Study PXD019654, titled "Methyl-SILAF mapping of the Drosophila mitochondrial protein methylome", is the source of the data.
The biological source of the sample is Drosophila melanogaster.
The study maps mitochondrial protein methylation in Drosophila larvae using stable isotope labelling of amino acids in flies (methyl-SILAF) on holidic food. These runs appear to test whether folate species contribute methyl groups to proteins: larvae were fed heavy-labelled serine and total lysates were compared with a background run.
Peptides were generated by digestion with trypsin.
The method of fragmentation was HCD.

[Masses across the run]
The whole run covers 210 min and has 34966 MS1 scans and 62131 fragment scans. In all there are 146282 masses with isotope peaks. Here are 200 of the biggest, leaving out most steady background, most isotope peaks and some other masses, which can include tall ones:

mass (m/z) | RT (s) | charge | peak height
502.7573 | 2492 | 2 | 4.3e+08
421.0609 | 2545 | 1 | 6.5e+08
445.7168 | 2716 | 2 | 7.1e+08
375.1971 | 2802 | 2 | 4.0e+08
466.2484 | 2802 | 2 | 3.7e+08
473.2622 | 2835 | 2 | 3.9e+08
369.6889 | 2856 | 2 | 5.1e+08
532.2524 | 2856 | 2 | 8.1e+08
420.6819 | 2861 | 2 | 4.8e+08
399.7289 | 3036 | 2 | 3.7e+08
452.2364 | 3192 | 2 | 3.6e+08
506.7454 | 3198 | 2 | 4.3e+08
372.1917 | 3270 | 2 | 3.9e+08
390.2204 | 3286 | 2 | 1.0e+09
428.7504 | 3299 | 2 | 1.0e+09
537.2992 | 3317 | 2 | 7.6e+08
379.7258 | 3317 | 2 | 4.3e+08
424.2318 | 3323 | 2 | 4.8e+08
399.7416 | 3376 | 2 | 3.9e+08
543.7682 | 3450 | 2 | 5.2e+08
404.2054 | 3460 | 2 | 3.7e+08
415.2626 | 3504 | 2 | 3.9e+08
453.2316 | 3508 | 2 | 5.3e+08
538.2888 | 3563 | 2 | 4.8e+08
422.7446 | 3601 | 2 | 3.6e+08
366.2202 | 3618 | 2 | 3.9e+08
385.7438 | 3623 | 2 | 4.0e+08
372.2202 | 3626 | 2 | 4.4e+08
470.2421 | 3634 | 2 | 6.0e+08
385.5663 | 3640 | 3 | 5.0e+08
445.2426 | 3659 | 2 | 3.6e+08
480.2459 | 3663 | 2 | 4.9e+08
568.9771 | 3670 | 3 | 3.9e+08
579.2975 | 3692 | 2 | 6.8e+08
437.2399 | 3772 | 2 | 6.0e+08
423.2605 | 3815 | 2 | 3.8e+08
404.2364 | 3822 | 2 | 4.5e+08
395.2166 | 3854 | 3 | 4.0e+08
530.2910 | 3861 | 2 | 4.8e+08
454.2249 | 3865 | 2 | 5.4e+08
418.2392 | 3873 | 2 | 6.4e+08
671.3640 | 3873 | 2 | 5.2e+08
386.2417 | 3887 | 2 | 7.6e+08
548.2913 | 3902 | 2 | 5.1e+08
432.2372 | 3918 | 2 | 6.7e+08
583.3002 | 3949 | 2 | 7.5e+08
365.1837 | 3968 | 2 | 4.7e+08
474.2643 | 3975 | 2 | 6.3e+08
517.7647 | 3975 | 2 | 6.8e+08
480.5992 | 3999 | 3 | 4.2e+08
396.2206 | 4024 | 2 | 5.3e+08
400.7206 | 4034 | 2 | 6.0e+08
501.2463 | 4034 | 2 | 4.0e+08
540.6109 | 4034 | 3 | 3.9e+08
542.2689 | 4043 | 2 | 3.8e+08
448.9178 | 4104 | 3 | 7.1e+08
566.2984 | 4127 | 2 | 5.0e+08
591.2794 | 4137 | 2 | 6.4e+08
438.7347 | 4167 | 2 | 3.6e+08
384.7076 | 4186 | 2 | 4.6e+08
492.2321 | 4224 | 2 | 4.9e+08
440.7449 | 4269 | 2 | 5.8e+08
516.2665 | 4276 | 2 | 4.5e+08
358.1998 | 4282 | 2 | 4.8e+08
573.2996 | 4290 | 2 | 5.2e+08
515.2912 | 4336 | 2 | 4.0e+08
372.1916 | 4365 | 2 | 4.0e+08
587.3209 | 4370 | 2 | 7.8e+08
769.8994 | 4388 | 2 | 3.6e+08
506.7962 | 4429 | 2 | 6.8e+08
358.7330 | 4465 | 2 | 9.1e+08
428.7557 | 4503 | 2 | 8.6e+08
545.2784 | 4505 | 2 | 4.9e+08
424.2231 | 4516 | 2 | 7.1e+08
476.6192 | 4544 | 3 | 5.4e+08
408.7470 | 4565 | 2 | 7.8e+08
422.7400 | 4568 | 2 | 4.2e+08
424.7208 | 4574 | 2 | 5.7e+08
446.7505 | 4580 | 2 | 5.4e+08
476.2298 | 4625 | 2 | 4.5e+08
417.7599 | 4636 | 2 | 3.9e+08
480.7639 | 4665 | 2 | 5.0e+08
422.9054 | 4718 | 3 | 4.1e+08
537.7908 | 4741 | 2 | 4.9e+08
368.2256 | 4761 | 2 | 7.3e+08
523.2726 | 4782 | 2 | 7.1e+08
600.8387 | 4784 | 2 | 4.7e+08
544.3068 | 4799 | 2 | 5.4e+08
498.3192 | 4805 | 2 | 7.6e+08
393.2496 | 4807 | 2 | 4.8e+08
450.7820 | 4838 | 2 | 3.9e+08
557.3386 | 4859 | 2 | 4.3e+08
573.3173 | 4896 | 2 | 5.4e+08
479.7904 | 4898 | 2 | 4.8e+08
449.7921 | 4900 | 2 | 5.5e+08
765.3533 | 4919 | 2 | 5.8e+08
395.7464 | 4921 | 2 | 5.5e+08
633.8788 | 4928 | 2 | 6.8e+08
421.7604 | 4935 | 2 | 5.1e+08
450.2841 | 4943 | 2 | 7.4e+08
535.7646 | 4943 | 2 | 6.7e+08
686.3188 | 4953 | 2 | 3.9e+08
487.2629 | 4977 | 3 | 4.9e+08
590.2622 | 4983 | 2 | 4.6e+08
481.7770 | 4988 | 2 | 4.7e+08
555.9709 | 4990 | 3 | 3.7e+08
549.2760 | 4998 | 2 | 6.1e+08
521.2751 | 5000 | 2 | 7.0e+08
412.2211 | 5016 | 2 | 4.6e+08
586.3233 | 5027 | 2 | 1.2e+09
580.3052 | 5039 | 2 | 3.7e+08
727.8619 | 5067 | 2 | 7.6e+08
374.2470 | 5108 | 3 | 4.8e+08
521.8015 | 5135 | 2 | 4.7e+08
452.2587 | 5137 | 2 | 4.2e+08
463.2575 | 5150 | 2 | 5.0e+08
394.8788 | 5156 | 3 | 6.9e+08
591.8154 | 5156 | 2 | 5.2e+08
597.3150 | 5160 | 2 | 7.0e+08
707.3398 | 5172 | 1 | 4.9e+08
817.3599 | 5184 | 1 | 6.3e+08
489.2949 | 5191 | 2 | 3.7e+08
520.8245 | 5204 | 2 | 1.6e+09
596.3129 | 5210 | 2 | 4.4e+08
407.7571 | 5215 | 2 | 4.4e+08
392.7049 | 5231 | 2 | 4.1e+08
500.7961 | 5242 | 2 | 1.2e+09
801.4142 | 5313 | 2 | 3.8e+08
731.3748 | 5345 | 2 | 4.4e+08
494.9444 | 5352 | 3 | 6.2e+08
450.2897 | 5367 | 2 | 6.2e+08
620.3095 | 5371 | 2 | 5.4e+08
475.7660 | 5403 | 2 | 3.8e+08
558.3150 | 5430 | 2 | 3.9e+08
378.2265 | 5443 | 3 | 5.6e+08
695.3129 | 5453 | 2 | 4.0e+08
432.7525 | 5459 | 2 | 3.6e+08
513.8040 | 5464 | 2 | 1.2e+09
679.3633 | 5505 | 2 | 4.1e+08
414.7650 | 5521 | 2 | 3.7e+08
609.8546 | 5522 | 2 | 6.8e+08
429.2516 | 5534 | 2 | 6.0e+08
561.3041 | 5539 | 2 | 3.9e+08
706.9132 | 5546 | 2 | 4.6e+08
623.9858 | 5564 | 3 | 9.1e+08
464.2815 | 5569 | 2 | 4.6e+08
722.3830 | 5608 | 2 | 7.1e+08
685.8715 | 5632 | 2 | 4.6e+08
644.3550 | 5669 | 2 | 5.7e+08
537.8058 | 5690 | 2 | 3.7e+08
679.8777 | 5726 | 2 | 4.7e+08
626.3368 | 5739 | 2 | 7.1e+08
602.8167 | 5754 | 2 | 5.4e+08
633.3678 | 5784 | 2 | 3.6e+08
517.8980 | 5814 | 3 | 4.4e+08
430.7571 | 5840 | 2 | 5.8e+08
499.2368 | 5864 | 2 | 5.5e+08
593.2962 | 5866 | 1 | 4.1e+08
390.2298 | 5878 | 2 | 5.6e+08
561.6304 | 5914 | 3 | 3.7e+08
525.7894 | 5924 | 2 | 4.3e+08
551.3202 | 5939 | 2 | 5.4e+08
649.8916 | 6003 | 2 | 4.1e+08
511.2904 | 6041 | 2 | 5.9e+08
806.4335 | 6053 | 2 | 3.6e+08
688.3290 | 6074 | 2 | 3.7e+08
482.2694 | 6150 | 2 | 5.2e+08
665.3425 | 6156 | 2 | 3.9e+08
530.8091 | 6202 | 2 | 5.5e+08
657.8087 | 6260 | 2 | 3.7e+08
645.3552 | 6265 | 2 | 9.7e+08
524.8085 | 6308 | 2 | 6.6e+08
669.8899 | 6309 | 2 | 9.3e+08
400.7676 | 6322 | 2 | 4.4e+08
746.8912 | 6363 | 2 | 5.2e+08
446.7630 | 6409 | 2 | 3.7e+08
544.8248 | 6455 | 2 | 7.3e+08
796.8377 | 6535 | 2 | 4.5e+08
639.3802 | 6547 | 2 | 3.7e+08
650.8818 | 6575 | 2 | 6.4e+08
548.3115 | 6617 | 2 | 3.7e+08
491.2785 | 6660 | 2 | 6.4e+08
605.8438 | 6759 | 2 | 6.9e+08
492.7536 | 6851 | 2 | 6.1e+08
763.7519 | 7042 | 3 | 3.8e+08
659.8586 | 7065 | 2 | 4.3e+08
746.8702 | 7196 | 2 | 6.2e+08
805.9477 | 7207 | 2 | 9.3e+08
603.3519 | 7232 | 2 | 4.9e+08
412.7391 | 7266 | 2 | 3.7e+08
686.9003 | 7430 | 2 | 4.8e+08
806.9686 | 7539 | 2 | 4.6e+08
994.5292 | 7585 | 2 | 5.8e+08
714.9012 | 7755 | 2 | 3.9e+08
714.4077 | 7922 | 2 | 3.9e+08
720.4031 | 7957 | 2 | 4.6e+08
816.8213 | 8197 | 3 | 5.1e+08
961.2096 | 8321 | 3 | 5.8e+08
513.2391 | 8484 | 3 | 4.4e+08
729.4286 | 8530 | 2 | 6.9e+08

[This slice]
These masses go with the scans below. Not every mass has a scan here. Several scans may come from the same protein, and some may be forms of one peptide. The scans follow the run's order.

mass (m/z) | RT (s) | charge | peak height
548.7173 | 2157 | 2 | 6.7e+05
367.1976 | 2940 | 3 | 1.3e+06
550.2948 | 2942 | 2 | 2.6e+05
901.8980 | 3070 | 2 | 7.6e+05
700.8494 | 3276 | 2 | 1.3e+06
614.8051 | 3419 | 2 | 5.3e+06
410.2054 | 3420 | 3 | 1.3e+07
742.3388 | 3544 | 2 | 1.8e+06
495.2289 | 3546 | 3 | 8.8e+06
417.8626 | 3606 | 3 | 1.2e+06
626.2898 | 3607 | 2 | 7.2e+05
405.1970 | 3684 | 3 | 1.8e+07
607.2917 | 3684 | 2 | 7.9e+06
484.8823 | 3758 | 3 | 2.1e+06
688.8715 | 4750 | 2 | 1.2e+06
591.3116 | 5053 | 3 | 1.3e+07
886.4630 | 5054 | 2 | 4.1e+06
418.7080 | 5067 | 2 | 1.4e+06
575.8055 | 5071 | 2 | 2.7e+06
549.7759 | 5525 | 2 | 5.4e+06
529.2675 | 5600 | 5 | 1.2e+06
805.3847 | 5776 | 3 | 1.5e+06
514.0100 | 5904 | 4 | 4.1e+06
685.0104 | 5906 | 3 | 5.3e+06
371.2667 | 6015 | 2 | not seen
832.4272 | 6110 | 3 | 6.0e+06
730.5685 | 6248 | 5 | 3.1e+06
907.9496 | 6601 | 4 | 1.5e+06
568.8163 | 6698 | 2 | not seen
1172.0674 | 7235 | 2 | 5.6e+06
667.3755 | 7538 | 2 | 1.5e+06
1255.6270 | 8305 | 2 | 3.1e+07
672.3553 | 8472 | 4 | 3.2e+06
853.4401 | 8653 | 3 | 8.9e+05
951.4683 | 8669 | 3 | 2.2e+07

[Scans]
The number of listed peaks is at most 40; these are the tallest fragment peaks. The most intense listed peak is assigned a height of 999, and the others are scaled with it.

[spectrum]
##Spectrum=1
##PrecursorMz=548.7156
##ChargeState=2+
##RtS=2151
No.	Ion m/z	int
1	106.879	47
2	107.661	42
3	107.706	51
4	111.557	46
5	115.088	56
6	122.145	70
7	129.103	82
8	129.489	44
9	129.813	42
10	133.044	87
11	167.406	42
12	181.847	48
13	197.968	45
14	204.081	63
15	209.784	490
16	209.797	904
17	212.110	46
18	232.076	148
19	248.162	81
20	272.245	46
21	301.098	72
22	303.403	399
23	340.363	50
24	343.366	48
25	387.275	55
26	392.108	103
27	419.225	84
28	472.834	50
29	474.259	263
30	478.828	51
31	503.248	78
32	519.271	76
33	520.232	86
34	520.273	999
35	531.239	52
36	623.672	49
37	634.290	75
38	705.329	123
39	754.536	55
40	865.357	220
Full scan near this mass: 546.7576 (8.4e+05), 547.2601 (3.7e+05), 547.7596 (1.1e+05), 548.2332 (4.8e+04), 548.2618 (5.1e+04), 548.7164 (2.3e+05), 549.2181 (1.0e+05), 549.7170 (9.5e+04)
Putative peptide: AC[+57.0215]C[+57.0215]AC[+57.0215]PETK
Conf.: 99%
Matched peaks: y2 at 248.16, y4 at 474.26, y5 at 634.29, y6 at 705.33, y7 at 865.36, b2 at 232.08, b3 at 392.11, y1-H2O at 129.10, a2 at 204.08, immonium C(cam) at 133.04

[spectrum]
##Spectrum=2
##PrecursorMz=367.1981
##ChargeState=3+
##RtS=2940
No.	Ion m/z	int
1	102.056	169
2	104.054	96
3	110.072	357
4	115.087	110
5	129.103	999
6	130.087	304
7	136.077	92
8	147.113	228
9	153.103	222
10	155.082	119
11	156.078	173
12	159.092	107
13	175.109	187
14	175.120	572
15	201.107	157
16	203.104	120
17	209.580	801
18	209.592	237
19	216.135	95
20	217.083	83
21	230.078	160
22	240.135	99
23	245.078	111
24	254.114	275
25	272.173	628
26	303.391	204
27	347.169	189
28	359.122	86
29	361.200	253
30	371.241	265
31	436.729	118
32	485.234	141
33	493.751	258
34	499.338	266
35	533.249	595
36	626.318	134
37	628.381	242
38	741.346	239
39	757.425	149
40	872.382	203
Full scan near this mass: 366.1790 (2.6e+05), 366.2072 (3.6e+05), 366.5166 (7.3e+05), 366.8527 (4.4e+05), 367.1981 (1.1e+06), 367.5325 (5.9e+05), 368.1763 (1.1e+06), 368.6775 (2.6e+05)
Putative peptide: LNDEEKVPR
Conf.: 99%
Matched peaks: y1 at 175.12, y2 at 272.17, y3 at 371.24, y4 at 499.34, y5 at 628.38, y6 at 757.43, y7^2 at 436.73, y8^2 at 493.75, y8-NH3^2 at 485.23, int. NDE at 359.12, immonium E at 102.06

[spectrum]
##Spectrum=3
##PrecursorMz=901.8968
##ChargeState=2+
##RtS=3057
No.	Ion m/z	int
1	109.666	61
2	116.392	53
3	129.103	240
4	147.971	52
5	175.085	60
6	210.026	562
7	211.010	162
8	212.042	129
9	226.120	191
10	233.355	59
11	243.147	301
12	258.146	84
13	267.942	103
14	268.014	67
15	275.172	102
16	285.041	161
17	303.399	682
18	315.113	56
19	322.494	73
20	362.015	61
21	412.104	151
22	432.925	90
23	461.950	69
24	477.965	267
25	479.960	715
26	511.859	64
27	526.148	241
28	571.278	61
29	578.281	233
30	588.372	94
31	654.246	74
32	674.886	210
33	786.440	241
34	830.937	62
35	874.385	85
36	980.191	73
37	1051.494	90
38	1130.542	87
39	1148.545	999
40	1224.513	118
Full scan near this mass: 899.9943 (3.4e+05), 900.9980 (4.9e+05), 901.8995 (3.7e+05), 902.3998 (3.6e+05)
Putative peptide: no reliable match

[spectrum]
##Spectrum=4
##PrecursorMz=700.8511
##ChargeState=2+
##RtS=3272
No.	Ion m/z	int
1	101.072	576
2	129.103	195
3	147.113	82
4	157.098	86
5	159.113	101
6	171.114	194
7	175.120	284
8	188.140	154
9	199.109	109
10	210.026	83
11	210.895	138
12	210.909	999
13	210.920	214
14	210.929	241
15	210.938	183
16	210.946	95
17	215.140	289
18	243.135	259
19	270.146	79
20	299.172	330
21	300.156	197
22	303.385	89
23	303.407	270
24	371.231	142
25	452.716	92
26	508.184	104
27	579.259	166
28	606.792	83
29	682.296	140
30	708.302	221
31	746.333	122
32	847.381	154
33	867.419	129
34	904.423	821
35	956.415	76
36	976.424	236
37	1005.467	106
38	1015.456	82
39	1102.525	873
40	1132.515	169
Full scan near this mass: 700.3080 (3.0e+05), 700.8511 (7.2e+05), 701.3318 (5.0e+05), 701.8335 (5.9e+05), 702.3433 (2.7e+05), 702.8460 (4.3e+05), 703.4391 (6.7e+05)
Putative peptide: LGQPTPVEGGSC[+57.0215]AK
Conf.: 99%
Matched peaks: y1 at 147.11, y6 at 579.26, y7 at 708.30, y9 at 904.42, y9^2 at 452.72, y10 at 1005.47, y11 at 1102.53, b2 at 171.11, b3 at 299.17, y1-H2O at 129.10, y12-H2O^2 at 606.79, immonium Q at 101.07

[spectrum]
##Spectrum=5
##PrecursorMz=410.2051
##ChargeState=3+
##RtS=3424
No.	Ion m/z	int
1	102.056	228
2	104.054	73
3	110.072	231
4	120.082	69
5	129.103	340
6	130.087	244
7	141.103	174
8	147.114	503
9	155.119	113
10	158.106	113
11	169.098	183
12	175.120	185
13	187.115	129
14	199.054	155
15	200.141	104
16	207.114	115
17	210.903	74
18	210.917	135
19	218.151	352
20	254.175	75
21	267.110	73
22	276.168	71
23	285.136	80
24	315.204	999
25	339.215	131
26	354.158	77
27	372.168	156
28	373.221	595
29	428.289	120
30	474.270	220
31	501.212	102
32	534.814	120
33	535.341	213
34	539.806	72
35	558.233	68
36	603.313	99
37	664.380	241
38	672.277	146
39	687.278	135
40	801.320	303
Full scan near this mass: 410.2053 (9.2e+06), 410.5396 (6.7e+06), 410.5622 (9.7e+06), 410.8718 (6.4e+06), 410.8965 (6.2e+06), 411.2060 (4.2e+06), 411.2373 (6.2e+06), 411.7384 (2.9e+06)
Putative peptide: SFHEGENLPAK
Conf.: 99%
Matched peaks: y1 at 147.11, y2 at 218.15, y3 at 315.20, y3^2 at 158.11, y4 at 428.29, b3 at 372.17, b4 at 501.21, b5 at 558.23, b6 at 687.28, b7 at 801.32, y1-H2O at 129.10, y1-NH3 at 130.09, y2-H2O at 200.14, b3-H2O at 354.16, a2 at 207.11, int. PA-CO at 141.10, int. PA at 169.10, int. HE at 267.11, int. FH at 285.14, immonium E at 102.06, immonium H at 110.07, immonium F at 120.08

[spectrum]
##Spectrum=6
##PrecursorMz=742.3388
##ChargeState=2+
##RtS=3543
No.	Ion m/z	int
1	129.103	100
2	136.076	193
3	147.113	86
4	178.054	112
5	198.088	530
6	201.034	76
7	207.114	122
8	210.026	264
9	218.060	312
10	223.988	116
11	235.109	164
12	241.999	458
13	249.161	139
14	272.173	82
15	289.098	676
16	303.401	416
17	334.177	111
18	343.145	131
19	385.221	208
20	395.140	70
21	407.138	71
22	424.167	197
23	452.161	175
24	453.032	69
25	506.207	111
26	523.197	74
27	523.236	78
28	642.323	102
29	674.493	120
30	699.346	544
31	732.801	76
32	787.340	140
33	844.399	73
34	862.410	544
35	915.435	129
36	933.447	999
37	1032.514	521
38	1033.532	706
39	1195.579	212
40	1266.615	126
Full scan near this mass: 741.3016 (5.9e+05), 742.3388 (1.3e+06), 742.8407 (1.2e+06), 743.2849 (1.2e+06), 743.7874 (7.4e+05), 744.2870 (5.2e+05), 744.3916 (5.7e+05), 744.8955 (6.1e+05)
Putative peptide: GC[+57.0215]AYVAYGGAEHTK
Conf.: 99%
Matched peaks: y1 at 147.11, y3 at 385.22, y6 at 642.32, y7 at 699.35, y8 at 862.41, y9 at 933.45, y10 at 1032.51, y11 at 1195.58, y12 at 1266.62, b2 at 218.06, b3 at 289.10, b4 at 452.16, y1-H2O at 129.10, y8-H2O at 844.40, y9-H2O at 915.44, a4 at 424.17, int. AY-CO at 207.11, int. AY at 235.11, int. AYV at 334.18, int. C[+57.0215]AY at 395.14, immonium Y at 136.08

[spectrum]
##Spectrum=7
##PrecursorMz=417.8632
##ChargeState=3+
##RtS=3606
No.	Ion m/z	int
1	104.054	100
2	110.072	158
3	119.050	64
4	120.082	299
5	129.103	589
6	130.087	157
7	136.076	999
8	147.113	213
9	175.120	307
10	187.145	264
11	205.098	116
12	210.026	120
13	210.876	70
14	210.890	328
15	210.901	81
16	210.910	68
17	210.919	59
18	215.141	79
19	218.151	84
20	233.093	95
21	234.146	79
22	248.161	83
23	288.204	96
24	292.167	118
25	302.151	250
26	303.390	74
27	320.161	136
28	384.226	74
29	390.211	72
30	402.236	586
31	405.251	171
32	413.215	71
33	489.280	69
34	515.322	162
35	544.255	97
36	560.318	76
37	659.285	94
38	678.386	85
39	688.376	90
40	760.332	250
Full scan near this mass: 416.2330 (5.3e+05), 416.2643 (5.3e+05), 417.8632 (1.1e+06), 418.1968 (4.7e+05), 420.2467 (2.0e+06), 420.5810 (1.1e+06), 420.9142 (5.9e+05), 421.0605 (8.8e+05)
Putative peptide: YNTLTDMHEK
Conf.: 99%
Matched peaks: y1 at 147.11, y3 at 413.22, y4 at 544.26, y5 at 659.29, y6 at 760.33, y1-H2O at 129.10, y1-NH3 at 130.09, immonium M at 104.05, immonium H at 110.07, immonium Y at 136.08

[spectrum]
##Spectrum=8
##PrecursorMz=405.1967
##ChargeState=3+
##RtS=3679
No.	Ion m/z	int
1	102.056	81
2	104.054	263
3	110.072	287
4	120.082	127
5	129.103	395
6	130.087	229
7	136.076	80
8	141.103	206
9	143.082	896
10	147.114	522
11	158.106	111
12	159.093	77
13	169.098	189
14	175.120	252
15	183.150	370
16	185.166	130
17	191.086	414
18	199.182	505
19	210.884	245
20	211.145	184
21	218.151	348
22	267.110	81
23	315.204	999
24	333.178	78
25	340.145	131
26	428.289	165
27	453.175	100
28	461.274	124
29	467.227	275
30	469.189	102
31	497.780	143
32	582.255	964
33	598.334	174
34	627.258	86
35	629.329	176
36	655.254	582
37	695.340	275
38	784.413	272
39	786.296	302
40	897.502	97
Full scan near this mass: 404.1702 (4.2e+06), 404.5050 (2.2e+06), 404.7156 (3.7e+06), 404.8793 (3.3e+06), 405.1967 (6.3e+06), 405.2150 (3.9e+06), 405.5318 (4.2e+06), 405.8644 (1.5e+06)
Putative peptide: AMHEGEMLPAK
Conf.: 99%
Matched peaks: y1 at 147.11, y2 at 218.15, y3 at 315.20, y3^2 at 158.11, y4 at 428.29, b3 at 340.15, b4 at 469.19, b6 at 655.25, b7 at 786.30, y1-H2O at 129.10, y1-NH3 at 130.09, a6 at 627.26, int. HEGE at 453.18, immonium E at 102.06, immonium M at 104.05, immonium H at 110.07
Probably mixed in: SMPLWHKGEK/3 at m/z 404.88, with y3 at 333.18, y4 at 461.27, y5 at 598.33, y6 at 784.41, y7 at 897.50

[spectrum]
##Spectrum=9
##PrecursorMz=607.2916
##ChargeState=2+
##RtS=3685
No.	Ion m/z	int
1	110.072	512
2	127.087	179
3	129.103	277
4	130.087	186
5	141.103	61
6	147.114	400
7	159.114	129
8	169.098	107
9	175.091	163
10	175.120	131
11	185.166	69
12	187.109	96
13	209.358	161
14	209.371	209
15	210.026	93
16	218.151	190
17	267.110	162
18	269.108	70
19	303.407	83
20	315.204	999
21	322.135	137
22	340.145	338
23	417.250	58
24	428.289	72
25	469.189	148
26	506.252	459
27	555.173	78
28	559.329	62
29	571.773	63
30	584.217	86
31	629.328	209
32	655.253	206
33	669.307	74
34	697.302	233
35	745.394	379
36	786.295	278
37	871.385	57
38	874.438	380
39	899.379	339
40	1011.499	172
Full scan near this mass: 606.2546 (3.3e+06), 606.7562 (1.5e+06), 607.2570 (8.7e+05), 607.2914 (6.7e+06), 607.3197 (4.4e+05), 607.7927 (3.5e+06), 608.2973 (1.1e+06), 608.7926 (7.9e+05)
The same neutral mass as scan 8, at another charge and at about the same time. The peaks in common include that scan's b3, b4, b6, b7, y1, y2, y3 and y4.
Putative peptide: AMHEGEMLPAK
Conf.: 99%
Matched peaks: y1 at 147.11, y2 at 218.15, y3 at 315.20, y4 at 428.29, y5 at 559.33, y7 at 745.39, y8 at 874.44, y9 at 1011.50, y9^2 at 506.25, y10^2 at 571.77, b3 at 340.15, b4 at 469.19, b6 at 655.25, b7 at 786.30, b8 at 899.38, y1-H2O at 129.10, y1-NH3 at 130.09, b3-H2O at 322.14, a2 at 175.09, a8 at 871.39, int. PA-CO at 141.10, int. PA at 169.10, int. HE at 267.11, int. MH at 269.11, immonium H at 110.07

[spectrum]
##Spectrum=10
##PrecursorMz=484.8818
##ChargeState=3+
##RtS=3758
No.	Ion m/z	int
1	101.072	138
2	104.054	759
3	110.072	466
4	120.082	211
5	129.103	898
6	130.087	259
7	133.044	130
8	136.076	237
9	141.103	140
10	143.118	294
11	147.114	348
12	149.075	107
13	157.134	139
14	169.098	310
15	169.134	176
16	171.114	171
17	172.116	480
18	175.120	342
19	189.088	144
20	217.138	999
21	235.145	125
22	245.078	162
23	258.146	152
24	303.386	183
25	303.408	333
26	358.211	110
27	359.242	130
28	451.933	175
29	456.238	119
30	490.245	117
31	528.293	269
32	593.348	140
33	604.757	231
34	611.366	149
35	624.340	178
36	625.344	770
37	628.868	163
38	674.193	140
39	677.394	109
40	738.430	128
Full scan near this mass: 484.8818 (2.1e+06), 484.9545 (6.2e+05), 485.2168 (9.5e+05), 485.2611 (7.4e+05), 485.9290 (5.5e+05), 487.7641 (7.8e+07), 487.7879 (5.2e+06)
Putative peptide: MIC[+57.0215]DDGHTFTQK
Conf.: 90%
Matched peaks: y1 at 147.11, y5 at 624.34, y10^2 at 604.76, y1-H2O at 129.10, y1-NH3 at 130.09, y2-NH3 at 258.15, y3-H2O at 358.21, a2 at 217.14, immonium Q at 101.07, immonium M at 104.05, immonium H at 110.07, immonium F at 120.08, immonium C(cam) at 133.04

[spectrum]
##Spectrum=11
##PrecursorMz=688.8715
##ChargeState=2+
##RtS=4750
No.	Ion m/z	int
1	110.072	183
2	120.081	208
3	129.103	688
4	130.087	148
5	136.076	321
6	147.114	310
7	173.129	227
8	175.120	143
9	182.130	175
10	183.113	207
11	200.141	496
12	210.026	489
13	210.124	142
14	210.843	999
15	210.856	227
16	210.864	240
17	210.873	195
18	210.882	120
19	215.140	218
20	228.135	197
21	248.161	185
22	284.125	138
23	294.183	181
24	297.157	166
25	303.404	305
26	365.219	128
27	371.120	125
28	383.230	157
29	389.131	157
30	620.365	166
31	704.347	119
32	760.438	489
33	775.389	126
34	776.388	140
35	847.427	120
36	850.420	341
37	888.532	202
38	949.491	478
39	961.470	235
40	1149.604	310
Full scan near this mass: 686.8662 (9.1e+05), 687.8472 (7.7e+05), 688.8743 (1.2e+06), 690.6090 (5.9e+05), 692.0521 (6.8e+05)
Putative peptide: QVSIVDDGTTITK
Conf.: 99%
Matched peaks: y1 at 147.11, y2 at 248.16, y6 at 620.37, y8 at 850.42, y9 at 949.49, y11 at 1149.60, b2 at 228.14, y1-H2O at 129.10, y1-NH3 at 130.09, b2-H2O at 210.12, b3-H2O at 297.16, a2 at 200.14, int. DDGT at 389.13

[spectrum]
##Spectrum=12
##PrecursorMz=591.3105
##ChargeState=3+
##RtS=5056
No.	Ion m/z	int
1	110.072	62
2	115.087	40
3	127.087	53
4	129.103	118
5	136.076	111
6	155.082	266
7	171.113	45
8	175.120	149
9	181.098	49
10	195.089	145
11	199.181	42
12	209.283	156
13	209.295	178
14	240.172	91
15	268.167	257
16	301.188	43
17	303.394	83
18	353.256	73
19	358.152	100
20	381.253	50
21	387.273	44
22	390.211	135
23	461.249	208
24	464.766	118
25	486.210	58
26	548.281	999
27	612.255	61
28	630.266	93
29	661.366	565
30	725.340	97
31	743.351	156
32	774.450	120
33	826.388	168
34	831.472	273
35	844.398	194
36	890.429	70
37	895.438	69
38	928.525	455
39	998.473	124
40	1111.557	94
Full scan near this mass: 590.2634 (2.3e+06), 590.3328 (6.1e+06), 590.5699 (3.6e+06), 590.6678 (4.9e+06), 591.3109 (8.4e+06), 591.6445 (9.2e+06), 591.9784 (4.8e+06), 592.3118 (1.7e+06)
Putative peptide: GHYQGSLTPGLISASQR
Conf.: 99%
Matched peaks: y1 at 175.12, y3 at 390.21, y4 at 461.25, y5 at 548.28, y6 at 661.37, y7 at 774.45, y8 at 831.47, y9 at 928.53, y9^2 at 464.77, b2 at 195.09, b3 at 358.15, b4 at 486.21, b6 at 630.27, b7 at 743.35, b8 at 844.40, b10 at 998.47, b11 at 1111.56, b6-H2O at 612.26, b7-H2O at 725.34, b8-H2O at 826.39, int. PG-CO at 127.09, int. PG at 155.08, int. GL at 171.11, int. PGL at 268.17, int. PGLI at 381.25, immonium H at 110.07, immonium Y at 136.08

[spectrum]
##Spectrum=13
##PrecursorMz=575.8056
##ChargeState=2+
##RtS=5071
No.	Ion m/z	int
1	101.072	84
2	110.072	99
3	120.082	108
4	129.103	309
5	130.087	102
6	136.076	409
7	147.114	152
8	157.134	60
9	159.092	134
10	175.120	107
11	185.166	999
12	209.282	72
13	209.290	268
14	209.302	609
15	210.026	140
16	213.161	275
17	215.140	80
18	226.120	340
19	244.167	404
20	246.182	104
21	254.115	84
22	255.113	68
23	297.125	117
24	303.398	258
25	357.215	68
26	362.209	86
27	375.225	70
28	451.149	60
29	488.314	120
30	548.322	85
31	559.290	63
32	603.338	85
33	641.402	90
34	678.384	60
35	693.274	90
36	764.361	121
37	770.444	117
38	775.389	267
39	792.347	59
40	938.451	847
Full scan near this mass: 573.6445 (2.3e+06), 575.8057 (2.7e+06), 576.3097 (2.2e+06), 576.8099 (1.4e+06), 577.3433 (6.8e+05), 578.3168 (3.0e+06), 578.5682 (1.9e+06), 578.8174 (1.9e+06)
Putative peptide: VIYGDDLEVK
Conf.: 99%
Matched peaks: y1 at 147.11, y2 at 246.18, y3 at 375.23, y4 at 488.31, y5 at 603.34, y7 at 775.39, y8 at 938.45, b2 at 213.16, y1-H2O at 129.10, y1-NH3 at 130.09, y3-H2O at 357.22, a2 at 185.17, int. YGDD at 451.15, immonium Y at 136.08

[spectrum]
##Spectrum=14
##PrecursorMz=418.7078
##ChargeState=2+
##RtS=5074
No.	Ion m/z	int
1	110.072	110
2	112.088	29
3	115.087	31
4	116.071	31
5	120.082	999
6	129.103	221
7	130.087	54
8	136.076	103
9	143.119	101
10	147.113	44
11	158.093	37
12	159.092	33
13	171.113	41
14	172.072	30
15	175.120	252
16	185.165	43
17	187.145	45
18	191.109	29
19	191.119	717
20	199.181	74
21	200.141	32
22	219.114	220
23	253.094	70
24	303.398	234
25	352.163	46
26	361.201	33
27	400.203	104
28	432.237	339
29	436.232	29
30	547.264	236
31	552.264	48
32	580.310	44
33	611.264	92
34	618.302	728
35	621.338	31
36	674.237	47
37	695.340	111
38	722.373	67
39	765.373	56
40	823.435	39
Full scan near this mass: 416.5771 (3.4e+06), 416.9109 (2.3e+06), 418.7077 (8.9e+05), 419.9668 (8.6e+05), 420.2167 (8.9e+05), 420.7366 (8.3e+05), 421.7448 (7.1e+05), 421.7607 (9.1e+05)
Putative peptide: AFADAWR
Conf.: 99%
Matched peaks: y1 at 175.12, y2 at 361.20, y3 at 432.24, y4 at 547.26, y5 at 618.30, y6 at 765.37, b2 at 219.11, y1-NH3 at 158.09, a2 at 191.12, immonium R-NH3 at 112.09, immonium F at 120.08, immonium W at 159.09

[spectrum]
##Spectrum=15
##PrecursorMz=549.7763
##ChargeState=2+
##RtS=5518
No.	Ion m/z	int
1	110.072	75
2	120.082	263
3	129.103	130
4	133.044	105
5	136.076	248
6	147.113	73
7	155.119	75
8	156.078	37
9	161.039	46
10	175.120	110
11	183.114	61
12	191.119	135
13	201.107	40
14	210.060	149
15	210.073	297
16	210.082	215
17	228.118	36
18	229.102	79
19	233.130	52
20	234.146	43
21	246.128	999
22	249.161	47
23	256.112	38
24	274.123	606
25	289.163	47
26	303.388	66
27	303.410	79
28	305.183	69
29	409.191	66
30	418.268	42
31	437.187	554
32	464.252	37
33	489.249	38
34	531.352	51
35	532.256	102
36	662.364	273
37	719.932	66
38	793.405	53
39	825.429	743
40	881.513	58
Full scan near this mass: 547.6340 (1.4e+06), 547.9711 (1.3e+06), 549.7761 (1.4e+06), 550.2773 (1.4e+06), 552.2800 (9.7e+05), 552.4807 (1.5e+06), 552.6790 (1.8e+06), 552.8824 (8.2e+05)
Putative peptide: C[+57.0215]LYIPYGGR
Conf.: 99%
Matched peaks: y1 at 175.12, y3 at 289.16, y6 at 662.36, y7 at 825.43, b2 at 274.12, b3 at 437.19, b2-H2O at 256.11, b4-H2O at 532.26, a1 at 133.04, a2 at 246.13, a3 at 409.19, immonium Y at 136.08

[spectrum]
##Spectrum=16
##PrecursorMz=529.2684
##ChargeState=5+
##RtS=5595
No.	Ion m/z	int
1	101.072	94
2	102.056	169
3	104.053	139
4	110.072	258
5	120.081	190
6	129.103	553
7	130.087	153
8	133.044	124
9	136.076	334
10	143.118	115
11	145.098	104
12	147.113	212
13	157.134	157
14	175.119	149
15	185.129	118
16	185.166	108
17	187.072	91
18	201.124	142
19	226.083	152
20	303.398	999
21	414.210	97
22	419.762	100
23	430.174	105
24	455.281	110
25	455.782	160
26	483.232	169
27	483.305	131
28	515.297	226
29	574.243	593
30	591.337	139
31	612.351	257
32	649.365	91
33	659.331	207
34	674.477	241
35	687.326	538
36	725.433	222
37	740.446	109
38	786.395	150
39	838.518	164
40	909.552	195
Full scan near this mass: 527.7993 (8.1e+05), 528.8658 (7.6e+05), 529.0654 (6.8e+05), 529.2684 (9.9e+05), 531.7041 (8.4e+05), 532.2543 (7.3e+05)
Putative peptide: ARDAC[+57.0215]IVENGEENC[+57.0215]LALIEAHKK selected as M+2
Conf.: 85%
Matched peaks: y1 at 147.11, y4 at 483.31, y5 at 612.35, y6 at 725.43, y7 at 838.52, y7^2 at 419.76, y8 at 909.55, y8^2 at 455.28, b4 at 414.21, b5 at 574.24, b6 at 687.33, b7 at 786.40, y1-H2O at 129.10, y1-NH3 at 130.09, a6 at 659.33, immonium E at 102.06, immonium H at 110.07, immonium C(cam) at 133.04, y8^2+i at 455.78

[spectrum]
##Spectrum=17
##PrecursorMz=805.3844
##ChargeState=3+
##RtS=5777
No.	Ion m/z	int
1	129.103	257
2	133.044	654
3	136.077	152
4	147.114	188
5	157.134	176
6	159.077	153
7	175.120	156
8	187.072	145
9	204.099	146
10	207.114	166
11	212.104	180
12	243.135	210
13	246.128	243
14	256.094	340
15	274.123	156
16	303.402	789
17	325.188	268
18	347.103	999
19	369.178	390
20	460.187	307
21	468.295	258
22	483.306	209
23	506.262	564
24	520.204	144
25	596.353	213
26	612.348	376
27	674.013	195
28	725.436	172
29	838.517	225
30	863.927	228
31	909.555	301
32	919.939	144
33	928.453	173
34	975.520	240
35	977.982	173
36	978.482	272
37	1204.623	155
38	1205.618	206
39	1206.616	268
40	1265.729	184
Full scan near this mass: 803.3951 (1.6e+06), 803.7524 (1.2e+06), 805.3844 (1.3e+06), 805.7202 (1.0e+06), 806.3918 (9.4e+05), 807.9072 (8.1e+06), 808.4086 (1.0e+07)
Putative peptide: DAC[+57.0215]IVEN[+0.9840]GEENC[+57.0215]LALIEAHKK
Conf.: 75%
Other contenders: DAC[+57.0215]IVENGEEN[+0.9840]C[+57.0215]LALIEAHKK (prob. 15%)
Same sequence; the site is what is uncertain.
Matched peaks under the best match: y1 at 147.11, y4 at 483.31, y5 at 612.35, y6 at 725.44, y7 at 838.52, y8 at 909.56, y15^2 at 863.93, y16^2 at 928.45, y17^2 at 977.98, b2 at 187.07, b3 at 347.10, b4 at 460.19, y1-H2O at 129.10, y16-NH3^2 at 919.94, a2 at 159.08, immonium C(cam) at 133.04, y17^2+i at 978.48

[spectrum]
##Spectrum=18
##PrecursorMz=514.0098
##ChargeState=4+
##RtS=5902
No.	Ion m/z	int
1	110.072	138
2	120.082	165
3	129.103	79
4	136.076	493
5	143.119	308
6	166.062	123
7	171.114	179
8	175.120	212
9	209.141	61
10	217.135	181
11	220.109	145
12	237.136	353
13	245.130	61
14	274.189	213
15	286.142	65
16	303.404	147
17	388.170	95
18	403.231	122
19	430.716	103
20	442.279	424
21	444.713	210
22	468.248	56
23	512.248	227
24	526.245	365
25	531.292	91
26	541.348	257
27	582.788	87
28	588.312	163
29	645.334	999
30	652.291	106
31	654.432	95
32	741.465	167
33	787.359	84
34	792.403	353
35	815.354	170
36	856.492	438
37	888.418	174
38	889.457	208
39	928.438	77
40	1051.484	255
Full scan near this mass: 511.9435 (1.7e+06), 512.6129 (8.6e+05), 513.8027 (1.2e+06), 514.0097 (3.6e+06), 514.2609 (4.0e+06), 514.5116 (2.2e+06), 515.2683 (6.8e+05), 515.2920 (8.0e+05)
Putative peptide: VHPSHGC[+57.0215]LYIPFGGQEVR
Conf.: 99%
Matched peaks: y1 at 175.12, y2 at 274.19, y3 at 403.23, y4 at 531.29, y5 at 588.31, y6 at 645.33, y7 at 792.40, y8 at 889.46, y15^4 at 430.72, b2 at 237.14, b7^2 at 388.17, b8 at 888.42, b8^2 at 444.71, b9 at 1051.48, b9^2 at 526.25, b10^2 at 582.79, a2 at 209.14, int. PF-CO at 217.14, int. PF at 245.13, int. PSHGC[+57.0215]L at 652.29, immonium H at 110.07, immonium F at 120.08, immonium Y at 136.08
Probably mixed in: AVDSLVPIGR/2 at m/z 513.80, with b2 at 171.11, b3 at 286.14, y4 at 442.28, y5 at 541.35, y6 at 654.43, y7 at 741.47, y8 at 856.49

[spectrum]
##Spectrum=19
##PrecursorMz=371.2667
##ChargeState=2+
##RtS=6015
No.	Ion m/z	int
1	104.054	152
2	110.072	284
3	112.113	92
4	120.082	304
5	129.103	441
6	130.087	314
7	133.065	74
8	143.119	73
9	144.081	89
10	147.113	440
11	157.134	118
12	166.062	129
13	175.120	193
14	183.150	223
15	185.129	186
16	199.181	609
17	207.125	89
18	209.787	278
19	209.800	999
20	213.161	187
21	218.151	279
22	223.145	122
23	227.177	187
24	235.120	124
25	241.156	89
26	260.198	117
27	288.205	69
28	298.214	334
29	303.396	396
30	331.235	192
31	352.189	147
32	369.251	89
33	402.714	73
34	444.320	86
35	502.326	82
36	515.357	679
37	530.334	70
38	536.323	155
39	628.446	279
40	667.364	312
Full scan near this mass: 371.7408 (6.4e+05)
Putative peptide: LLALLAK
Conf.: 99%
Matched peaks: y1 at 147.11, y2 at 218.15, y3 at 331.24, y4 at 444.32, y5 at 515.36, y6 at 628.45, b2 at 227.18, b3 at 298.21, y1-H2O at 129.10, y1-NH3 at 130.09, a2 at 199.18, int. ALLA at 369.25

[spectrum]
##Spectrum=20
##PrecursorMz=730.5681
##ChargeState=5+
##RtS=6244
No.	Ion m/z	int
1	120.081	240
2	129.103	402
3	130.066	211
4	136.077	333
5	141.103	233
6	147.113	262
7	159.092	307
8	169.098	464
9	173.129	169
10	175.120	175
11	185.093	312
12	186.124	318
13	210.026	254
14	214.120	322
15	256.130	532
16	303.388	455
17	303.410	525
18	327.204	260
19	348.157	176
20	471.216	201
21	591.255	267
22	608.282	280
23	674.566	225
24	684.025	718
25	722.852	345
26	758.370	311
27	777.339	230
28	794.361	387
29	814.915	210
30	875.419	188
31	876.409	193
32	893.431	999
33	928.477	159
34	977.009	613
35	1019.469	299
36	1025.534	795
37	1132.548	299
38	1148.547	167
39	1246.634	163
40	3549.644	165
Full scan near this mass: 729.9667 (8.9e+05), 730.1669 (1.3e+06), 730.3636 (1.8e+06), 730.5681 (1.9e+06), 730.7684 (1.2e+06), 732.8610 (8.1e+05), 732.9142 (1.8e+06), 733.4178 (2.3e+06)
Putative peptide: QQHDVWVPASPSYTPPGAVIAGHDSDRTPIYAGR selected as M+3
Conf.: 90%
Matched peaks: y1 at 175.12, y13^2 at 722.85, y14^2 at 758.37, y15^2 at 814.92, y18^2 at 928.48, y19^2 at 977.01, y20^2 at 1025.53, y20^3 at 684.03, b5 at 608.28, b6 at 794.36, b7 at 893.43, b10 at 1148.55, b5-NH3 at 591.26, b6-NH3 at 777.34, b7-H2O at 875.42, b7-NH3 at 876.41, int. PA-CO at 141.10, int. PA at 169.10, int. SP at 185.09, int. PAS at 256.13, int. PSY at 348.16, immonium Y at 136.08, immonium W at 159.09

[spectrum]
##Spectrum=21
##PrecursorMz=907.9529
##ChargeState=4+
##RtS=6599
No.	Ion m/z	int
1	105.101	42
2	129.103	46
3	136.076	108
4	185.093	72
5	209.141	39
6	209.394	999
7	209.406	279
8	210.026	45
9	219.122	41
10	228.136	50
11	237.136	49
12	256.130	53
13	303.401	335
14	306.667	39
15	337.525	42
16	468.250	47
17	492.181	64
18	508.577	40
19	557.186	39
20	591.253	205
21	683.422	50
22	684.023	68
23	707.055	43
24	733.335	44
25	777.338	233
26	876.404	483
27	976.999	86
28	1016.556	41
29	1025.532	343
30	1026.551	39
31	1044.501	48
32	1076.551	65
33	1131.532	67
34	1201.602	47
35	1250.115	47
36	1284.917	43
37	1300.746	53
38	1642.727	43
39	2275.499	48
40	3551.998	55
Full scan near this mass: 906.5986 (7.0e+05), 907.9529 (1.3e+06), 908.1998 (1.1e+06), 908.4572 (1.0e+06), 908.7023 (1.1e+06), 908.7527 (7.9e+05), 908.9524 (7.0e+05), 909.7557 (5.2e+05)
Putative peptide: [-17.0265]-QQHDVWVPASPSYTPPGAVIAGHDSDRTPIYAGR
Conf.: 60%
Matched peaks: y19^2 at 977.00, y20^2 at 1025.53, y20^3 at 684.02, b4 at 492.18, b5 at 591.25, b6 at 777.34, b7 at 876.40, b9 at 1044.50, b10 at 1131.53, int. GAV at 228.14, int. PAS at 256.13, immonium Y at 136.08

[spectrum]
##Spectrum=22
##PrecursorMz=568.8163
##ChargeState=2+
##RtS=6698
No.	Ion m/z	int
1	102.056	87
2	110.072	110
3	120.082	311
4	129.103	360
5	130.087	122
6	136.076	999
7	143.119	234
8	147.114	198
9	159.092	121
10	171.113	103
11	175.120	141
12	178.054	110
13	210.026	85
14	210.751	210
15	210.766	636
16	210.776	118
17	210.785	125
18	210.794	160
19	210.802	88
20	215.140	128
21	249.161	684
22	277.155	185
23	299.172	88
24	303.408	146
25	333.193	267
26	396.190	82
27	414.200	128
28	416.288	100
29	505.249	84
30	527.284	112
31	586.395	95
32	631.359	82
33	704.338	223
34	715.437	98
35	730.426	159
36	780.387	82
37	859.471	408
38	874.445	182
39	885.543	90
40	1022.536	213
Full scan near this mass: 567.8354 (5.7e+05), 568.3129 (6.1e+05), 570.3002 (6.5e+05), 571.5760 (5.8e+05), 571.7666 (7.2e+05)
Putative peptide: LYEVNALWK selected as M+1
Conf.: 99%
Matched peaks: y1 at 147.11, y2 at 333.19, y5 at 631.36, y6 at 730.43, y7 at 859.47, y8 at 1022.54, b2 at 277.16, y1-H2O at 129.10, y1-NH3 at 130.09, a2 at 249.16, int. NAL at 299.17, int. EVNA at 414.20, immonium E at 102.06, immonium Y at 136.08, immonium W at 159.09

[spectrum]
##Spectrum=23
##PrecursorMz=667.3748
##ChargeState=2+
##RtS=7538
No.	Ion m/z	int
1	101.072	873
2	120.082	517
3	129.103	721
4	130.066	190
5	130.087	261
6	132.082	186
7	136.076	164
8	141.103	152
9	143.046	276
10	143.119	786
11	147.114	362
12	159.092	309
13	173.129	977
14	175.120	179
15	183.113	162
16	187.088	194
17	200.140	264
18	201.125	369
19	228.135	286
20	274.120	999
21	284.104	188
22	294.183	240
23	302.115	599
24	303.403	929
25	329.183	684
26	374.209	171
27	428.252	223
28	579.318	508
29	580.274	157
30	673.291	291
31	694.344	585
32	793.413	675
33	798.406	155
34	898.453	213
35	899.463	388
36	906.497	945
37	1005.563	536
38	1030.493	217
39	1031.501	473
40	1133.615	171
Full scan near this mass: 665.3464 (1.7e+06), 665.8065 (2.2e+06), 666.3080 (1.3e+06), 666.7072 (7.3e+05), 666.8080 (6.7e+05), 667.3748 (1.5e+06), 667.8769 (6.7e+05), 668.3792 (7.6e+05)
Putative peptide: SLQVLVDGFEVK
Conf.: 99%
Matched peaks: y1 at 147.11, y5 at 579.32, y6 at 694.34, y7 at 793.41, y8 at 906.50, y9 at 1005.56, b2 at 201.13, b3 at 329.18, b4 at 428.25, y1-H2O at 129.10, y1-NH3 at 130.09, b2-H2O at 183.11, a2 at 173.13, int. QV-CO at 200.14, int. QV at 228.14, immonium Q at 101.07, immonium F at 120.08

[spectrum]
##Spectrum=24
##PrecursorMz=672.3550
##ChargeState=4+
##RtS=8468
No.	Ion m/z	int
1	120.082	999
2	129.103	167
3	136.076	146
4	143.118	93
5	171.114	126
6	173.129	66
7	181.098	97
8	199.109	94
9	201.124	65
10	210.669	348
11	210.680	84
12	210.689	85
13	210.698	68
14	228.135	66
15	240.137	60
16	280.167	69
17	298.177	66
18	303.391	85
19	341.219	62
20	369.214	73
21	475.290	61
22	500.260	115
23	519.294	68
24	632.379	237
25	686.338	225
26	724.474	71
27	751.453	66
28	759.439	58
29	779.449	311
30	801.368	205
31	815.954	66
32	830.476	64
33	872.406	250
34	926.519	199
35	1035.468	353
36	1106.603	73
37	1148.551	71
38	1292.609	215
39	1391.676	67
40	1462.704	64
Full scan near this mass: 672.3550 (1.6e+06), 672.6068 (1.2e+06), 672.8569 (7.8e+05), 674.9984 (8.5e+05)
Putative peptide: KYGAVIFFPTVAVGSIYADWSHTR selected as M+1
Conf.: 99%
Matched peaks: y4 at 500.26, y5 at 686.34, y6 at 801.37, y7 at 872.41, y8 at 1035.47, y9 at 1148.55, y11 at 1292.61, y12 at 1391.68, y13 at 1462.70, b5 at 519.29, b6 at 632.38, b7 at 779.45, b8 at 926.52, b10-H2O at 1106.60, a7 at 751.45, int. AV-CO at 143.12, int. AV at 171.11, int. TV-CO at 173.13, int. PT-H2O at 181.10, int. PT at 199.11, int. TV at 201.12, int. GAV at 228.14, int. PTV-H2O at 280.17, int. PTV at 298.18, int. GAVI at 341.22, int. PTVA at 369.21, immonium F at 120.08, immonium Y at 136.08

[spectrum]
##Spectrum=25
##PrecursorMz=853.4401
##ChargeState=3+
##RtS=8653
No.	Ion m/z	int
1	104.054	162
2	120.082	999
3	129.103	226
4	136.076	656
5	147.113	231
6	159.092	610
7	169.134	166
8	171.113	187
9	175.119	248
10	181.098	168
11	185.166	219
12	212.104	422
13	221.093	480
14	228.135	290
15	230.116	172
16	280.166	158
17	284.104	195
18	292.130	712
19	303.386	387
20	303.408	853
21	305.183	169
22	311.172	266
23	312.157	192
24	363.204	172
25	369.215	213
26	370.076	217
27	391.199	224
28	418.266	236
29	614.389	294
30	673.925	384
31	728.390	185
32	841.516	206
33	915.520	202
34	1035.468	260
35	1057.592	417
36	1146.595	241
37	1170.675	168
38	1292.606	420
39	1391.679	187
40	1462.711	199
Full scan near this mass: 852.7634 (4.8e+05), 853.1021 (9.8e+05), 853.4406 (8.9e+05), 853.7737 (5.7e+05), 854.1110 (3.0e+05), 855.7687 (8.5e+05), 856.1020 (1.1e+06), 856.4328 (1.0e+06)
Putative peptide: YGAVIFFPTVAVGSIYADWSHTR selected as M+1
Conf.: 90%
Matched peaks: y1 at 175.12, y8 at 1035.47, y11 at 1292.61, y12 at 1391.68, y13 at 1462.71, b2 at 221.09, b3 at 292.13, b4 at 391.20, a4 at 363.20, int. AV at 171.11, int. GAV at 228.14, int. PTVA at 369.22, immonium F at 120.08, immonium Y at 136.08, immonium W at 159.09

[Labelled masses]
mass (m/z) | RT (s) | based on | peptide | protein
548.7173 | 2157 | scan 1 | AC[+57.0215]C[+57.0215]AC[+57.0215]PETK | Cox17
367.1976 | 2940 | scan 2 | LNDEEKVPR | Hml
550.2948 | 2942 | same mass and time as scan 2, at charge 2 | LNDEEKVPR | Hml
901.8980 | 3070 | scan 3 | unknown | -
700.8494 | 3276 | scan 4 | LGQPTPVEGGSC[+57.0215]AK | Hml
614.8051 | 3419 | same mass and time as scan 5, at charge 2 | SFHEGENLPAK | IP19903p (C6SV36)
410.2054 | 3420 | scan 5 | SFHEGENLPAK | IP19903p (C6SV36)
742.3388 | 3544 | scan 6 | GC[+57.0215]AYVAYGGAEHTK | IP19903p (C6SV36)
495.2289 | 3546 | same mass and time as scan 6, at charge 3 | GC[+57.0215]AYVAYGGAEHTK | IP19903p (C6SV36)
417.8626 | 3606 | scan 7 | YNTLTDMHEK | Hml
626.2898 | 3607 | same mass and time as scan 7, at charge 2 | YNTLTDMHEK | Hml
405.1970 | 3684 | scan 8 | AMHEGEMLPAK | IP19903p (C6SV36)
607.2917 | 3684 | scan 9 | AMHEGEMLPAK | IP19903p (C6SV36)
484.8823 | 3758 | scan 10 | MIC[+57.0215]DDGHTFTQK | Hml
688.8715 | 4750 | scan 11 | QVSIVDDGTTITK | Hml
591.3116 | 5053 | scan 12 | GHYQGSLTPGLISASQR | IP19903p (C6SV36)
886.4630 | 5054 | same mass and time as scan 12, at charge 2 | GHYQGSLTPGLISASQR | IP19903p (C6SV36)
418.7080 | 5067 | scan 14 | AFADAWR | Hml
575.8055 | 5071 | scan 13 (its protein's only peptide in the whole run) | VIYGDDLEVK | GH14779p (Q9VD02) (rests on one peptide)
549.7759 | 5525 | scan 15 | C[+57.0215]LYIPYGGR | IP19903p (C6SV36)
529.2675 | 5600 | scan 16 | ARDAC[+57.0215]IVENGEENC[+57.0215]LALIEAHKK selected as M+2 | Cox17
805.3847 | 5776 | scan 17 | DAC[+57.0215]IVEN[+0.9840]GEENC[+57.0215]LALIEAHKK (site uncertain) | Cox17
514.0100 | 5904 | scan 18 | VHPSHGC[+57.0215]LYIPFGGQEVR | IP19903p (C6SV36)
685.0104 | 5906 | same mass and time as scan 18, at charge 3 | VHPSHGC[+57.0215]LYIPFGGQEVR | IP19903p (C6SV36)
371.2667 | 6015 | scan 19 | LLALLAK | Hml
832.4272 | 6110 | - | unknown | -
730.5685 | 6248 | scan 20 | QQHDVWVPASPSYTPPGAVIAGHDSDRTPIYAGR selected as M+3 | IP19903p (C6SV36)
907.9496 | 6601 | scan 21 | [-17.0265]-QQHDVWVPASPSYTPPGAVIAGHDSDRTPIYAGR (uncertain) | IP19903p (C6SV36), if the peptide is right
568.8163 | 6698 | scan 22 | LYEVNALWK selected as M+1 | Hml
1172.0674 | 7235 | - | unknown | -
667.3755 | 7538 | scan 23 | SLQVLVDGFEVK | Hml
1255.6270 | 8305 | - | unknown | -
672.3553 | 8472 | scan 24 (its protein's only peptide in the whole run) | KYGAVIFFPTVAVGSIYADWSHTR selected as M+1 | Uncharacterized protein, isoform A (X2JCX4) (rests on one peptide)
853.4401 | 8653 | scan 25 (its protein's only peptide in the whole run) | YGAVIFFPTVAVGSIYADWSHTR selected as M+1 | Uncharacterized protein, isoform A (X2JCX4) (rests on one peptide)
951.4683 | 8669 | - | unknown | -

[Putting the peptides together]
- Scans 1, 16 and 17: 3 peptides of Cytochrome c oxidase copper chaperone (Cox17, Q9VXY5). These scans cover residues 47-55 and 57-79 of its 88 residues.
- Scans 2, 4, 7, 10, 11, 14, 19, 22 and 23: 9 peptides of Hemolectin (Hml, Q9U5D0). These scans cover residues 435-441, 643-649, 1769-1777, 2606-2618, 3085-3098, 3120-3131, 3653-3661, 3765-3774 and 3791-3802 of its 3843 residues.
- Scans 5, 6, 8, 9, 12, 15, 18 and 20: 7 peptides of IP19903p (CG3884-RB, C6SV36). These scans cover residues 46-56, 62-75, 128-145, 155-199 and 259-284 of its 297 residues. Scan 21 may belong here too.
- Scans 24 and 25: 2 peptides of Uncharacterized protein, isoform A (Dmel\CG45089, X2JCX4). These scans cover residues 12-35 of its 54 residues.